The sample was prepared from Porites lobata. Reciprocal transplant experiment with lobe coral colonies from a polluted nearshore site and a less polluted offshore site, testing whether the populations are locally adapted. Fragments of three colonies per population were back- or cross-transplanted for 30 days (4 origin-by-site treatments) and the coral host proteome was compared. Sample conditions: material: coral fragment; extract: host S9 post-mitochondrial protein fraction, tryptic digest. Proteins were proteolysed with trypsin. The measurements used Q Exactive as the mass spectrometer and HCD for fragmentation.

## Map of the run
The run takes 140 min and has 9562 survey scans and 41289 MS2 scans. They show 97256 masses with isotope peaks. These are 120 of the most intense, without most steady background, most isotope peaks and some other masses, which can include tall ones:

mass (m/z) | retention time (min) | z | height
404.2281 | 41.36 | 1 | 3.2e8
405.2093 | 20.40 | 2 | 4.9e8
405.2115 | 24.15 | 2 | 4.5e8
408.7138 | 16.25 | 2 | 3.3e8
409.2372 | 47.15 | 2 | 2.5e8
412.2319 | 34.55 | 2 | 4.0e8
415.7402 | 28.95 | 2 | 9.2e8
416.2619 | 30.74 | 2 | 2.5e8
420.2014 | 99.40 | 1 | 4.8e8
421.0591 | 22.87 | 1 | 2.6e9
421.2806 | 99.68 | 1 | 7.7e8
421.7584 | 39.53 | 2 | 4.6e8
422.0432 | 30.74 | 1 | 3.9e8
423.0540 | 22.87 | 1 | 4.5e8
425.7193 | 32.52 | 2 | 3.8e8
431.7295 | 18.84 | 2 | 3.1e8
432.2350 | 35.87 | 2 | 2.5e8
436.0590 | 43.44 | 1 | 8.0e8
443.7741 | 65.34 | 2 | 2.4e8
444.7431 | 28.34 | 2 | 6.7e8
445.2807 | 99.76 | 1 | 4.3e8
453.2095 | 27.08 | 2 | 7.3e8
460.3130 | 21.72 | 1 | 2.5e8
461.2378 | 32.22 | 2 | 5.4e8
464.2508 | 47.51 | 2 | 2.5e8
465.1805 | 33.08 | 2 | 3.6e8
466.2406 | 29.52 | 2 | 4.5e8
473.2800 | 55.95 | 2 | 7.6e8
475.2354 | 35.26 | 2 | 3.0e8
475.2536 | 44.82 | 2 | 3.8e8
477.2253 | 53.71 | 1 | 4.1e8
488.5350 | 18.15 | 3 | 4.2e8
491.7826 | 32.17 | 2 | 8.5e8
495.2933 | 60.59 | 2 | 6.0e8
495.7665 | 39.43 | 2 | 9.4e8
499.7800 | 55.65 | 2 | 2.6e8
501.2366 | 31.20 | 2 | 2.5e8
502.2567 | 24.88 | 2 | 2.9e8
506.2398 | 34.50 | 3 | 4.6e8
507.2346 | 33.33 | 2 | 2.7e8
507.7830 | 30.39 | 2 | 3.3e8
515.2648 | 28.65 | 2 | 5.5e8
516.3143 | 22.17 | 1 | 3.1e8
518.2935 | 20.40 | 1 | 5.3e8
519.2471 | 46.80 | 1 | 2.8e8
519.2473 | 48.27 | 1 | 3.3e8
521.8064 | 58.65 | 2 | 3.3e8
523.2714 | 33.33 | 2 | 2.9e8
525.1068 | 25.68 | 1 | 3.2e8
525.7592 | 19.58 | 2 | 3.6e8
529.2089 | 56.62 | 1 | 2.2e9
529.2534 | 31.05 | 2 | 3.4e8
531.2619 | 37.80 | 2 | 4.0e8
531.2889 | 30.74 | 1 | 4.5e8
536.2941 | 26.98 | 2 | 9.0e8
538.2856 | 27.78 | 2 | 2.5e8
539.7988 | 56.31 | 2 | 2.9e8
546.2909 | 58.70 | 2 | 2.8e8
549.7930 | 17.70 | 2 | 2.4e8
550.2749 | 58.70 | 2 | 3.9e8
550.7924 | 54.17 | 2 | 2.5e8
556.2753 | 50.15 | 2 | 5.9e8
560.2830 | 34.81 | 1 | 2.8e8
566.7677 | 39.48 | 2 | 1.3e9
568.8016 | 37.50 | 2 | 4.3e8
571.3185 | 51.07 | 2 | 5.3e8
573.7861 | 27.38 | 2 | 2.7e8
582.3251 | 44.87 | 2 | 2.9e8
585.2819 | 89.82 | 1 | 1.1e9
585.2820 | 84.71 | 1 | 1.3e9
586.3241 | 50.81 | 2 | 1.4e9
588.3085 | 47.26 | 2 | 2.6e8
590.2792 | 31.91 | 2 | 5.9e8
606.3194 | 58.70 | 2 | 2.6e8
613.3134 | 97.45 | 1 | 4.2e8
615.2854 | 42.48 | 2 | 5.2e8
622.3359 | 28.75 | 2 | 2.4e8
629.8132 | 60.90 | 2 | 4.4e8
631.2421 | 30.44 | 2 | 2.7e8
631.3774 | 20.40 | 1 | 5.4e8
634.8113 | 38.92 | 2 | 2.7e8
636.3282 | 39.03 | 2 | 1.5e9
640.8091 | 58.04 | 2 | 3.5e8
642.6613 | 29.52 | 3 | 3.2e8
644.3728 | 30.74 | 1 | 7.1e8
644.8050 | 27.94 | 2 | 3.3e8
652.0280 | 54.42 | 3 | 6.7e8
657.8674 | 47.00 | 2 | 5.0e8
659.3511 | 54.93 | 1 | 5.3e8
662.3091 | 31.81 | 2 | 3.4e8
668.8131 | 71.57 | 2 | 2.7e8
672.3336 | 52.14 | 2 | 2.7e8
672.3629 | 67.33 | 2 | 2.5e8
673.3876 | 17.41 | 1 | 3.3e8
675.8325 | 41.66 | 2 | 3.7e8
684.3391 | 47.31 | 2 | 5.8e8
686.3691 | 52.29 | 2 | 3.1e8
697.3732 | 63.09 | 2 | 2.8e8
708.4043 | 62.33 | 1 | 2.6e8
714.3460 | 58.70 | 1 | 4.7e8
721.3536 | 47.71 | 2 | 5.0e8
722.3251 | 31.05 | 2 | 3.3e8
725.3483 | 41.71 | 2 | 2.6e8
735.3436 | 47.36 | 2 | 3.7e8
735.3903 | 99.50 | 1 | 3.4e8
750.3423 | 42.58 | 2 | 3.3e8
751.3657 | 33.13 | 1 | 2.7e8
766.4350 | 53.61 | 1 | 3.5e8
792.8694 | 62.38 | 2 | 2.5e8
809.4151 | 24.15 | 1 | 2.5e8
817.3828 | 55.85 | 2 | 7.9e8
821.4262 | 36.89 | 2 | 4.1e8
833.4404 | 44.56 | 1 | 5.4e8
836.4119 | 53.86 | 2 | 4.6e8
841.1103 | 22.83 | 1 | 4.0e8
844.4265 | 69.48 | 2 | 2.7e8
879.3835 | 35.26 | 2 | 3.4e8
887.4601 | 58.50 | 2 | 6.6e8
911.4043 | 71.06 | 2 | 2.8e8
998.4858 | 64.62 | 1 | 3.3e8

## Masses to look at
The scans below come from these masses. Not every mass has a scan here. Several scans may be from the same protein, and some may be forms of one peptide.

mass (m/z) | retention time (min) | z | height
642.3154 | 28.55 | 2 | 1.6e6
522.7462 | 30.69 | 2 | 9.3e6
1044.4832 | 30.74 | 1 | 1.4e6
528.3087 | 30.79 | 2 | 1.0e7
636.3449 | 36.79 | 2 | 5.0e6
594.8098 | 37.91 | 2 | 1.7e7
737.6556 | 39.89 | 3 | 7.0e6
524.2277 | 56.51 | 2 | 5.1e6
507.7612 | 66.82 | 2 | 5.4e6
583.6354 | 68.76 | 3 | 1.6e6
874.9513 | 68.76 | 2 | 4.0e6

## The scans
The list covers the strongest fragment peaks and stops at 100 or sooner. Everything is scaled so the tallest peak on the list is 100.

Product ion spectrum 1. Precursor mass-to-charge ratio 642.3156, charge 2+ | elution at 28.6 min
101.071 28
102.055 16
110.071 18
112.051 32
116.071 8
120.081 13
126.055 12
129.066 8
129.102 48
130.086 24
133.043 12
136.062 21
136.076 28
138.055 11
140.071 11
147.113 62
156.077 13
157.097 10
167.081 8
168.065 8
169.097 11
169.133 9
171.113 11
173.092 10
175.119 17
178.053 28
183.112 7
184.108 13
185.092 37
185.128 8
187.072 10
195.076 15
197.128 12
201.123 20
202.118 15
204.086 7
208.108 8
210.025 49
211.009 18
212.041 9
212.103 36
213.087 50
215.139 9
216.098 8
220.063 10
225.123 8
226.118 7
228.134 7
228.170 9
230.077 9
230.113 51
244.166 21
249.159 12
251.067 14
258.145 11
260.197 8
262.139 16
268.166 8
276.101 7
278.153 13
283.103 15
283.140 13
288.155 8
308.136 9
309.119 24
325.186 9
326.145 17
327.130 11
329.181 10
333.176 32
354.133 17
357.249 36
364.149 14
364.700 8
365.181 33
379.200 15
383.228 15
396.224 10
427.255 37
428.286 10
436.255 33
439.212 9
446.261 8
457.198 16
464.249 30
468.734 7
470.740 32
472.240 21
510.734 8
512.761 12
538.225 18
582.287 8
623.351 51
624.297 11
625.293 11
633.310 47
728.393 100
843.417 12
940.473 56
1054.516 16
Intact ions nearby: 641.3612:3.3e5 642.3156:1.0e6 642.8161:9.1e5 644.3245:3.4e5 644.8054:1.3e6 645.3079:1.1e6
Sequence: QTNPDPNAIADK (99%)
Source protein: I/LWEQ domain-containing protein (PLOB_00027850, A0ABN8NWS0)
Labelled peaks:
101.071,a1
129.102,y1-H2O
130.086,y1-NH3
147.113,y1
202.118,a2
212.103,b2-H2O
213.087,b2-NH3
230.113,b2
262.139,y2
283.140,int PNA
326.145,b3-H2O
327.130,b3-NH3
333.176,y3
364.700,y7++
396.224,int PNAI
446.261,y4
470.740,y9++
538.225,b5-H2O
582.287,int PNAIAD
633.310,precursor-H2O++
728.393,y7
843.417,y8
940.473,y9
1054.516,y10

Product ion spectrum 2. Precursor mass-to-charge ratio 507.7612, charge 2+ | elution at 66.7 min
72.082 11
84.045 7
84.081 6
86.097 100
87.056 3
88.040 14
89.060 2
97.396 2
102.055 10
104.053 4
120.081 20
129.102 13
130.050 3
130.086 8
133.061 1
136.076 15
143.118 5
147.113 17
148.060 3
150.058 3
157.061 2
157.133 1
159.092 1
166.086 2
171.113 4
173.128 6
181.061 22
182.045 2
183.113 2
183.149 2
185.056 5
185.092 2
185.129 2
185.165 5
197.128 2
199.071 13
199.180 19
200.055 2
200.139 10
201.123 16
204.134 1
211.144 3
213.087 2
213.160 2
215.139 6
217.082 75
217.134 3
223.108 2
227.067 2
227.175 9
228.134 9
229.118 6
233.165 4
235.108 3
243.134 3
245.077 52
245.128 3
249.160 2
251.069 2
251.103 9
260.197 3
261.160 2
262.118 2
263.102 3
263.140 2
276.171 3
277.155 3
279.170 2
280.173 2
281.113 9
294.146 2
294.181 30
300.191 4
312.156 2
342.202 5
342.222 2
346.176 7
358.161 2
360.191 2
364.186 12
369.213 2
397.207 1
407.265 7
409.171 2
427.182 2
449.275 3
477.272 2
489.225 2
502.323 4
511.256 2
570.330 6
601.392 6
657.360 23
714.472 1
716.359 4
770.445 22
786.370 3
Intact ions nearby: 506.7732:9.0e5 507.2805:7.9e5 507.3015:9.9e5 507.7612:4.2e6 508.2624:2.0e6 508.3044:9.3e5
Sequence: DELSYIFK (99%)
Source protein: Elongation factor-1 gamma (PLOB_00026268, A0ABN8RSY3)
Labelled peaks:
84.045,immonium E-H2O
84.081,immonium K-NH3
86.097,immonium L/I
88.040,a1
102.055,immonium E
120.081,immonium F
129.102,y1-H2O
130.086,y1-NH3
136.076,immonium Y
147.113,y1
173.128,int LS-CO
183.113,int LS-H2O
201.123,int LS
215.139,int EL-CO
217.082,a2
223.108,int SY-CO
227.067,b2-H2O
233.165,int IF-CO
243.134,int EL
245.077,b2
251.103,int SY
261.160,int IF
276.171,y2-H2O
277.155,y2-NH3
294.181,y2
346.176,int LSY-H2O
358.161,b3
364.186,int LSY
407.265,y3
427.182,b4-H2O
477.272,int LSYI
511.256,int SYIF
570.330,y4
657.360,y5
770.445,y6

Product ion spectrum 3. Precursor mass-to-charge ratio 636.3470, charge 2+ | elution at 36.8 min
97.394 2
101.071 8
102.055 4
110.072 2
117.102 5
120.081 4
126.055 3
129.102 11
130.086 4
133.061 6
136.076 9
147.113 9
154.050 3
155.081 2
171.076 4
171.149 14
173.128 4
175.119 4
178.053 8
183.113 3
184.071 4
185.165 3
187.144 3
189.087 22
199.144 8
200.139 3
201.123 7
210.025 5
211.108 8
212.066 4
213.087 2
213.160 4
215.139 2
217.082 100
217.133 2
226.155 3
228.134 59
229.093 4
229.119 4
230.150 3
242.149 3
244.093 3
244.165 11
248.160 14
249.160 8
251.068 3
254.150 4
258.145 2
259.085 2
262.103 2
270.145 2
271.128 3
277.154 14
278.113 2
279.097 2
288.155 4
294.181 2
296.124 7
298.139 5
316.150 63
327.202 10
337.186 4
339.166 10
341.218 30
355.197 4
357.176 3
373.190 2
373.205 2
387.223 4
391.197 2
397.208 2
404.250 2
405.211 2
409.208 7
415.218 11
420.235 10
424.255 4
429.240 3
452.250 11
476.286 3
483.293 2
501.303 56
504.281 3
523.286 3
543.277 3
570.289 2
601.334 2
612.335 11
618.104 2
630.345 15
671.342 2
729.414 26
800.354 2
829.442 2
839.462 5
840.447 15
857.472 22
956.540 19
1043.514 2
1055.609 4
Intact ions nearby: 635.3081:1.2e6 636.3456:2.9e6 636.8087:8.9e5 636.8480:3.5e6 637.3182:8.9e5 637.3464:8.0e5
Sequence: SEVVQVEPGVTK (99%)
Source protein: Platelet-derived growth factor (PDGF) family profile domain-containing protein (PLOB_00012854, A0ABN8R2A7)
Labelled peaks:
101.071,immonium Q
102.055,immonium E
129.102,y1-H2O
130.086,y1-NH3
147.113,y1
155.081,int PG
171.149,int VV-CO
173.128,int VT-CO
183.113,int VT-H2O
189.087,a2
199.144,int VV
200.139,int VQ-CO
201.123,int VT
211.108,int EV-H2O
217.082,b2
228.134,int VQ
229.119,int EV
230.150,y2-H2O
248.160,y2
254.150,int PGV
258.145,int GVT
288.155,a3
298.139,b3-H2O
316.150,b3
327.202,int VVQ
339.166,int QVE-H2O
355.197,int PGVT
357.176,int QVE
387.223,y4-NH3
397.208,b4-H2O
404.250,y4
415.218,b4
420.235,y8-H2O++
429.240,y8++
483.293,y5-H2O
501.303,y5
543.277,b5
612.335,y6-H2O
630.345,y6
729.414,y7
839.462,y8-H2O
840.447,y8-NH3
857.472,y8
956.540,y9
1055.609,y10

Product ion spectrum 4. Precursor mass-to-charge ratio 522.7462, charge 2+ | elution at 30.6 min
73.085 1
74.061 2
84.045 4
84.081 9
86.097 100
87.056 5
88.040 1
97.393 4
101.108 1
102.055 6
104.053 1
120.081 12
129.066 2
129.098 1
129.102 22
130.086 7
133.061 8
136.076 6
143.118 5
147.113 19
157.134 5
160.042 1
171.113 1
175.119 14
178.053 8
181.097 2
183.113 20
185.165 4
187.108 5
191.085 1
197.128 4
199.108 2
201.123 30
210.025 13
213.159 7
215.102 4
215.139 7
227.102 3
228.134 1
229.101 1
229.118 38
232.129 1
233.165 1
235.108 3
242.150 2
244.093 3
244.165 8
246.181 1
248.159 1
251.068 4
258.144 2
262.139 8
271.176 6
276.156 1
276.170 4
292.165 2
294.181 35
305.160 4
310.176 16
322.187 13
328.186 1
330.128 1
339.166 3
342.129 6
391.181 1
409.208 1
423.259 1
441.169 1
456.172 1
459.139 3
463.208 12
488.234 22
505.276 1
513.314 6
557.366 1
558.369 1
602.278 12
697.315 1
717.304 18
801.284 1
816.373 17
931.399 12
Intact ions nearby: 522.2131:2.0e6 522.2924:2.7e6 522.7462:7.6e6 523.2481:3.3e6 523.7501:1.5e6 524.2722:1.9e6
Sequence: LDVDNPEDK (99%)
Source protein: Elongation factor-1 gamma (PLOB_00026268, A0ABN8RSY3)
Labelled peaks:
84.045,immonium E-H2O
84.081,immonium K-NH3
86.097,immonium L/I
87.056,immonium N
88.040,immonium D
101.108,immonium K
102.055,immonium E
129.102,y1-H2O
130.086,y1-NH3
147.113,y1
187.108,int DV-CO
199.108,int PE-CO
201.123,a2
215.102,int DV
227.102,int PE
229.118,b2
262.139,y2
310.176,b3-H2O
328.186,b3
330.128,int DVD
342.129,int PED
391.181,y3
456.172,int DNPE
488.234,y4
602.278,y5
717.304,y6
816.373,y7
931.399,y8

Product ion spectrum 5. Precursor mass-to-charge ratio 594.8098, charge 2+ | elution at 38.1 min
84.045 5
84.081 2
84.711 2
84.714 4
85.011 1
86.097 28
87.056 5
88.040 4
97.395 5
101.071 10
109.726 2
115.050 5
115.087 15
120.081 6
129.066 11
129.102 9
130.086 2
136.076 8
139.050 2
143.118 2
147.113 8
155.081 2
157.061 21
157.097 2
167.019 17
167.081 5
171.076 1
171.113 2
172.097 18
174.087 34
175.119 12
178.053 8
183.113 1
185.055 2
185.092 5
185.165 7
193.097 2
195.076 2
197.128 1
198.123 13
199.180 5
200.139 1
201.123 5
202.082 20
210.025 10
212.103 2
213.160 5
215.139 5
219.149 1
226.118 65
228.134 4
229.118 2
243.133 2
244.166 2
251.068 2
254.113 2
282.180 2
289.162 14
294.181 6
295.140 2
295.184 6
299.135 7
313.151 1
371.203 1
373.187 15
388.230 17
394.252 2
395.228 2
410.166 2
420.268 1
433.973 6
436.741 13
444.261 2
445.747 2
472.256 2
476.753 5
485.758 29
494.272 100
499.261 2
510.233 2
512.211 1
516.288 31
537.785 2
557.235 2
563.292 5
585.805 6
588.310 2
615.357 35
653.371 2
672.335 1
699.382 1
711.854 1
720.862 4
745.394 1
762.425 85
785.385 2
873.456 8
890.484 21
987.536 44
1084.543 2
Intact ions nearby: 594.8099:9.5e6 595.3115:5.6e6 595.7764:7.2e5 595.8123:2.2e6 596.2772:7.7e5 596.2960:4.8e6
Sequence: NSPQFVQVNR (99%)
Source protein: Platelet-derived growth factor (PDGF) family profile domain-containing protein (PLOB_00012854, A0ABN8R2A7)
Labelled peaks:
84.045,immonium Q-NH3
87.056,a1
101.071,immonium Q
120.081,immonium F
157.097,int SP-CO
167.081,int SP-H2O
174.087,a2
175.119,y1
185.055,b2-NH3
185.092,int SP
198.123,int PQ-CO
200.139,int VQ-CO
202.082,b2
226.118,int PQ
228.134,int VQ
289.162,y2
295.140,int SPQ-H2O
299.135,b3
313.151,int SPQ
371.203,y3-NH3
373.187,int PQF
388.230,y3
410.166,b4-NH3
445.747,y7++
472.256,int PQFV
485.758,y8-NH3++
494.272,y8++
499.261,y4-NH3
516.288,y4
537.785,y9++
557.235,b5-NH3
585.805,precursor-H2O++
615.357,y5
699.382,int PQFVQV
745.394,y6-NH3
762.425,y6
873.456,y7-NH3
890.484,y7
987.536,y8

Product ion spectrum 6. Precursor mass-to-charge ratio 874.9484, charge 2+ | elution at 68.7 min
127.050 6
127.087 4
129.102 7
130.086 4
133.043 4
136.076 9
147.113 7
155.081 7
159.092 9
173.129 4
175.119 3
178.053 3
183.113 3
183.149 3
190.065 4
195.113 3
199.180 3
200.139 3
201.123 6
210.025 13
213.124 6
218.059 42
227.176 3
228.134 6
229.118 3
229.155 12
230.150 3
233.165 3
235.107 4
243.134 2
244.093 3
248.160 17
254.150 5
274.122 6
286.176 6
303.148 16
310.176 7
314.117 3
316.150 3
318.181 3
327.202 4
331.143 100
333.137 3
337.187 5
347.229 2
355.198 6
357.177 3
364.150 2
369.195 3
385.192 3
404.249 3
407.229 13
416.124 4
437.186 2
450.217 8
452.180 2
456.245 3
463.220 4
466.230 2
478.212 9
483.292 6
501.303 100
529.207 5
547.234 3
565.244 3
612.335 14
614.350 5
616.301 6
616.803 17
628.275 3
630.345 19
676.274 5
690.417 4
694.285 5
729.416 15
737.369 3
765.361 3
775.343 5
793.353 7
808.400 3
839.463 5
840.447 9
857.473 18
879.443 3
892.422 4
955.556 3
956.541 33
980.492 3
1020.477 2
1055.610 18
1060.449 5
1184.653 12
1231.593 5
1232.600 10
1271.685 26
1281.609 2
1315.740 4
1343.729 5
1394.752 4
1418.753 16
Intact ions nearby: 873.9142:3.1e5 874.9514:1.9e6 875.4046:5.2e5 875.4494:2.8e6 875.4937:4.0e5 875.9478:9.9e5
Relative to scan 3, the neutral mass is about 477.20 Da heavier. Recurring here: that scan's y2, y4, y5, y6, y7, y8, y9 and y10. Shifted by that mass: that scan's b2 to 694.285 (b6 here), b3 to 793.353 (b7 here), b4 to 892.422 (b8 here), b5 to 1020.477 (b9 here).
Sequence: C[+57.0215]GLFSEVVQVEPGVTK (99%)
Source protein: Platelet-derived growth factor (PDGF) family profile domain-containing protein (PLOB_00012854, A0ABN8R2A7)
Labelled peaks:
127.087,int PG-CO
129.102,y1-H2O
130.086,y1-NH3
133.043,a1
147.113,y1
155.081,int PG
173.129,int VT-CO
183.113,int VT-H2O
190.065,a2
200.139,int VQ-CO
201.123,int VT
218.059,b2
228.134,int VQ
229.118,int EV
230.150,y2-H2O
235.107,int FS
248.160,y2
254.150,int PGV
303.148,a3
316.150,int SEV
318.181,int GLF
327.202,int VVQ
331.143,b3
347.229,y3
355.198,int PGVT
357.177,int QVE
364.150,int FSE
404.249,y4
450.217,a4
456.245,int EVVQ
463.220,int FSEV
478.212,b4
483.292,y5-H2O
501.303,y5
547.234,b5-H2O
565.244,b5
612.335,y6-H2O
630.345,y6
676.274,b6-H2O
694.285,b6
729.416,y7
765.361,a7
775.343,b7-H2O
793.353,b7
839.463,y8-H2O
840.447,y8-NH3
857.473,y8
892.422,b8
956.541,y9
1020.477,b9
1055.610,y10
1184.653,y11
1271.685,y12
1418.753,y13

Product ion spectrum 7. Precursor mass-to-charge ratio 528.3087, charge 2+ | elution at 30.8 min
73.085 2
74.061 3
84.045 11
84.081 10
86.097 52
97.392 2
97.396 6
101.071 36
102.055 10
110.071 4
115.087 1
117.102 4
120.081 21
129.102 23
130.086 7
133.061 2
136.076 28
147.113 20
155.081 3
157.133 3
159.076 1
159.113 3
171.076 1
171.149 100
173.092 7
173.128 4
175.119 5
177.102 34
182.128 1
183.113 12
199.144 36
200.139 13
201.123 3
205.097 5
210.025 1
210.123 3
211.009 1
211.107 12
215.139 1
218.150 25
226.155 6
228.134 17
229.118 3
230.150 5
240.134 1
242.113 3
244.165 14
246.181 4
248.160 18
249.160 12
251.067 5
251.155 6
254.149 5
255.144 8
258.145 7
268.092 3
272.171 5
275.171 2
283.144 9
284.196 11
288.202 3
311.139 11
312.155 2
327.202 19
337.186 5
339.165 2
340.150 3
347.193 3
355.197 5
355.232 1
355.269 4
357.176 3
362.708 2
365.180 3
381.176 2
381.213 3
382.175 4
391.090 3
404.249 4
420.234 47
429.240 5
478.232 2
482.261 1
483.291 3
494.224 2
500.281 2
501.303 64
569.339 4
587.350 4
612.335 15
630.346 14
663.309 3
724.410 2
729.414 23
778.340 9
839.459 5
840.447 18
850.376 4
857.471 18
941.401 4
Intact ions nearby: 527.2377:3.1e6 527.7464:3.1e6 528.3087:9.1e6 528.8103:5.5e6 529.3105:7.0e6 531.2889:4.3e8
Compared with scan 3, the neutral mass is about 216.08 Da lighter. The peaks in common include that scan's y1, y2, y4, y5, y6, y7, y8 and y8++. Moved by the same mass: that scan's b4 to 199.144 (b2 here), b5 to 327.202 (b3 here).
Sequence: VVQVEPGVTK (99%)
Source protein: Platelet-derived growth factor (PDGF) family profile domain-containing protein (PLOB_00012854, A0ABN8R2A7)
Labelled peaks:
74.061,immonium T
84.045,immonium E-H2O
84.081,immonium K-NH3
101.071,immonium Q
102.055,immonium E
129.102,y1-H2O
130.086,y1-NH3
147.113,y1
155.081,int PG
171.149,a2
173.128,int VT-CO
183.113,int VT-H2O
199.144,b2
200.139,int VQ-CO
201.123,int VT
211.107,int VE-H2O
228.134,int VQ
229.118,int VE
230.150,y2-H2O
240.134,int GVT-H2O
248.160,y2
251.155,y5++
254.149,int PGV
258.145,int GVT
327.202,b3
339.165,int QVE-H2O
355.197,int PGVT
357.176,int QVE
404.249,y4
420.234,y8-H2O++
429.240,y8++
483.291,y5-H2O
501.303,y5
612.335,y6-H2O
630.346,y6
729.414,y7
839.459,y8-H2O
840.447,y8-NH3
857.471,y8

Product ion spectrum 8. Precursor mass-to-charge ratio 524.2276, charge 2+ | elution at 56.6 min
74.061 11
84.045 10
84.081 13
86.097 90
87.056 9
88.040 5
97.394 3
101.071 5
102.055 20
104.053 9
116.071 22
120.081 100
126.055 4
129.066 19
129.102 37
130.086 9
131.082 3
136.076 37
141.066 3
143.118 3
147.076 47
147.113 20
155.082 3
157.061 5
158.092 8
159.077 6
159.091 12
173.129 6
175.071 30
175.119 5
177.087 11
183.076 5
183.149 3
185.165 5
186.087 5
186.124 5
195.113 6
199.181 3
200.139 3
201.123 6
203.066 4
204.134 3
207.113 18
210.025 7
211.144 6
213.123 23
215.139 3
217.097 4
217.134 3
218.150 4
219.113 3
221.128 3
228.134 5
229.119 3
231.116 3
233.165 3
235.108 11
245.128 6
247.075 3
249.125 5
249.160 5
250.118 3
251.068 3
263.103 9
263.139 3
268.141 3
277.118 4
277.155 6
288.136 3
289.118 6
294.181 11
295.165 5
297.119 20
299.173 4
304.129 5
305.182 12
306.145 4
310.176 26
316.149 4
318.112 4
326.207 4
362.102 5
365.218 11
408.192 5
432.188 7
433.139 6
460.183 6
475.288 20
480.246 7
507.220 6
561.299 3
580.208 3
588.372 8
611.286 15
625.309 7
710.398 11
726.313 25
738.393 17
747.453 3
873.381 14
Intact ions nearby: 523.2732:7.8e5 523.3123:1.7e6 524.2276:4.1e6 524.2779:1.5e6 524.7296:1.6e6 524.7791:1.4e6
Sequence: SSFDMDAFK (99%)
Source protein: Elongation factor-1 gamma (PLOB_00026268, A0ABN8RSY3)
Labelled peaks:
84.081,immonium K-NH3
88.040,immonium D
104.053,immonium M
120.081,immonium F
129.102,y1-H2O
130.086,y1-NH3
147.076,a2
147.113,y1
157.061,b2-H2O
175.071,b2
277.155,y2-NH3
294.181,y2
304.129,b3-H2O
306.145,y5++
318.112,int MDA
362.102,int DMD
365.218,y3
433.139,int DMDA
480.246,y4
611.286,y5
726.313,y6
873.381,y7

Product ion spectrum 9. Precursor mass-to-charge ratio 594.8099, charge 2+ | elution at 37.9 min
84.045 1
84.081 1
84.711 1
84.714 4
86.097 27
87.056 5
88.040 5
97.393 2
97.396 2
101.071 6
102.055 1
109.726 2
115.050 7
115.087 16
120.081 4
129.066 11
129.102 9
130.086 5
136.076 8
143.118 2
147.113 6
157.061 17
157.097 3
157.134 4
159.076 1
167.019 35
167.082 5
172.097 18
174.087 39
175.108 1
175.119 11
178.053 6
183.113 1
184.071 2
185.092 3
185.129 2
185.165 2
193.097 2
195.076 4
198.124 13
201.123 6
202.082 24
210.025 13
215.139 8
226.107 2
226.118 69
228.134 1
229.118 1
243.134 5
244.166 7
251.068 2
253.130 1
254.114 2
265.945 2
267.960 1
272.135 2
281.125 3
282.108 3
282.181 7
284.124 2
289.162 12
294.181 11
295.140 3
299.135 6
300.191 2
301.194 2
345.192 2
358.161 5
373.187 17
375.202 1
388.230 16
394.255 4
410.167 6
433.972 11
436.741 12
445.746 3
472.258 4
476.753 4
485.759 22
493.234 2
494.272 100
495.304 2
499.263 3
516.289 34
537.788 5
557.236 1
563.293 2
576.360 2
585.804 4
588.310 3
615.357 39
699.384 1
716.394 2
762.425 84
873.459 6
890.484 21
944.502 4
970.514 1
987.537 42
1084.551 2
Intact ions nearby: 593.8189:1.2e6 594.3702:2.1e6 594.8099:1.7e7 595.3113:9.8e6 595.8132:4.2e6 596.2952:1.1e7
Same precursor as scan 5 and at about the same time. The peaks in common include that scan's y4, y5, y6, y7, y7++, y8, y8++ and y9++.
Sequence: NSPQFVQVNR (99%)
Source protein: Platelet-derived growth factor (PDGF) family profile domain-containing protein (PLOB_00012854, A0ABN8R2A7)
Labelled peaks:
84.045,immonium Q-NH3
87.056,a1
101.071,immonium Q
120.081,immonium F
157.097,int SP-CO
167.082,int SP-H2O
174.087,a2
175.119,y1
184.071,b2-H2O
185.092,int SP
198.124,int PQ-CO
202.082,b2
226.118,int PQ
228.134,int VQ
272.135,y2-NH3
281.125,b3-H2O
282.108,b3-NH3
289.162,y2
299.135,b3
373.187,int PQF
375.202,int QFV
388.230,y3
410.167,b4-NH3
445.746,y7++
472.258,int PQFV
485.759,y8-NH3++
494.272,y8++
499.263,y4-NH3
516.289,y4
537.788,y9++
557.236,b5-NH3
585.804,precursor-H2O++
615.357,y5
699.384,int PQFVQV
762.425,y6
873.459,y7-NH3
890.484,y7
970.514,y8-NH3
987.537,y8

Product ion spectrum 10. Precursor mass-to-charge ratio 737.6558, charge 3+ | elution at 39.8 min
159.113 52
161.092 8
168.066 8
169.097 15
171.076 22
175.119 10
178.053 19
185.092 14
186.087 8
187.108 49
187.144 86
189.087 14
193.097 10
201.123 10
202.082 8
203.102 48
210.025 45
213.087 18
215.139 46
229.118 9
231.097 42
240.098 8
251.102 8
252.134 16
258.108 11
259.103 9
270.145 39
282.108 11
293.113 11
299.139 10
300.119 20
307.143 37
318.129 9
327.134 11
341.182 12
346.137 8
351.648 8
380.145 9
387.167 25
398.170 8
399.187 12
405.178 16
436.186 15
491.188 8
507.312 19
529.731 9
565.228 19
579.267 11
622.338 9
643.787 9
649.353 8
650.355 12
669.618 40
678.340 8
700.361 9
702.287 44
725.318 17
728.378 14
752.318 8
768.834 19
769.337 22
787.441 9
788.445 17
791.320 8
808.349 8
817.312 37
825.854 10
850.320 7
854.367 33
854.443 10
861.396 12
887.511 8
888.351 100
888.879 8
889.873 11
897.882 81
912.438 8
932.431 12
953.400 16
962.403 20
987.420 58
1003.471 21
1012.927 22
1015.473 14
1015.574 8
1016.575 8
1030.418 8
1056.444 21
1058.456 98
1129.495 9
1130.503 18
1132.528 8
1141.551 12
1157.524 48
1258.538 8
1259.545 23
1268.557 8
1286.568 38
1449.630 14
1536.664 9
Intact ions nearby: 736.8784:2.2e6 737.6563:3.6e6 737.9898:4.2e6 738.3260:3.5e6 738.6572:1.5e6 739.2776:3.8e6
Sequence: VSTESGNSYEVAVADHEEC[+57.0215]K (99%)
Source protein: Platelet-derived growth factor (PDGF) family profile domain-containing protein (PLOB_00012854, A0ABN8R2A7)
Labelled peaks:
159.113,a2
161.092,int ST-CO
169.097,b2-H2O
171.076,int ST-H2O
187.108,b2
189.087,int ST
201.123,int EV-CO
202.082,int NS
203.102,int TE-CO
213.087,int TE-H2O
229.118,int EV
231.097,int TE
251.102,int SY
259.103,int SGN
270.145,b3-H2O
293.113,int YE
300.119,int STE-H2O
307.143,y2
318.129,int STE
346.137,int SGNS
351.648,y5++
380.145,int SYE
399.187,b4-H2O
436.186,y3
529.731,y9++
565.228,y4
579.267,y10++
643.787,y11++
702.287,y5
725.318,y12++
768.834,y13++
769.337,y13++ M+1
817.312,y6
825.854,y14++
854.367,y15++
888.351,y7
888.879,y16-H2O++
897.882,y16++
953.400,y17-H2O++
962.403,y17++
987.420,y8
1012.927,y18++
1056.444,y19++
1058.456,y9
1157.524,y10
1268.557,y11-H2O
1286.568,y11
1449.630,y12
1536.664,y13

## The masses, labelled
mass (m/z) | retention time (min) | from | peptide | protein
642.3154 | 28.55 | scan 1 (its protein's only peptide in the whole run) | QTNPDPNAIADK | I/LWEQ domain-containing protein (A0ABN8NWS0) (rests on one peptide)
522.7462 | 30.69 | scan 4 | LDVDNPEDK | Elongation factor-1 gamma (A0ABN8RSY3)
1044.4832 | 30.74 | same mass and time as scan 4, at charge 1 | LDVDNPEDK | Elongation factor-1 gamma (A0ABN8RSY3)
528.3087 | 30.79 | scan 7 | VVQVEPGVTK | Platelet-derived growth factor (PDGF) family profile domain-containing protein (A0ABN8R2A7)
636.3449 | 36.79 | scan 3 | SEVVQVEPGVTK | Platelet-derived growth factor (PDGF) family profile domain-containing protein (A0ABN8R2A7)
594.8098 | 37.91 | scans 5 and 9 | NSPQFVQVNR | Platelet-derived growth factor (PDGF) family profile domain-containing protein (A0ABN8R2A7)
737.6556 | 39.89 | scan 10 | VSTESGNSYEVAVADHEEC[+57.0215]K | Platelet-derived growth factor (PDGF) family profile domain-containing protein (A0ABN8R2A7)
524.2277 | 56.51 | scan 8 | SSFDMDAFK | Elongation factor-1 gamma (A0ABN8RSY3)
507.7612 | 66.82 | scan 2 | DELSYIFK | Elongation factor-1 gamma (A0ABN8RSY3)
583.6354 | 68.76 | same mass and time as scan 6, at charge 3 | C[+57.0215]GLFSEVVQVEPGVTK | Platelet-derived growth factor (PDGF) family profile domain-containing protein (A0ABN8R2A7)
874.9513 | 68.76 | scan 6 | C[+57.0215]GLFSEVVQVEPGVTK | Platelet-derived growth factor (PDGF) family profile domain-containing protein (A0ABN8R2A7)

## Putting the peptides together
- Scans 2, 4 and 8: 3 peptides of Elongation factor-1 gamma (PLOB_00026268, A0ABN8RSY3). These scans cover residues 277-285, 320-327 and 392-400 of its 426 residues.
- Scans 3, 5, 6, 7, 9 and 10: 5 peptides of Platelet-derived growth factor (PDGF) family profile domain-containing protein (PLOB_00012854, A0ABN8R2A7). These scans cover residues 62-77, 80-89 and 115-134 of its 176 residues.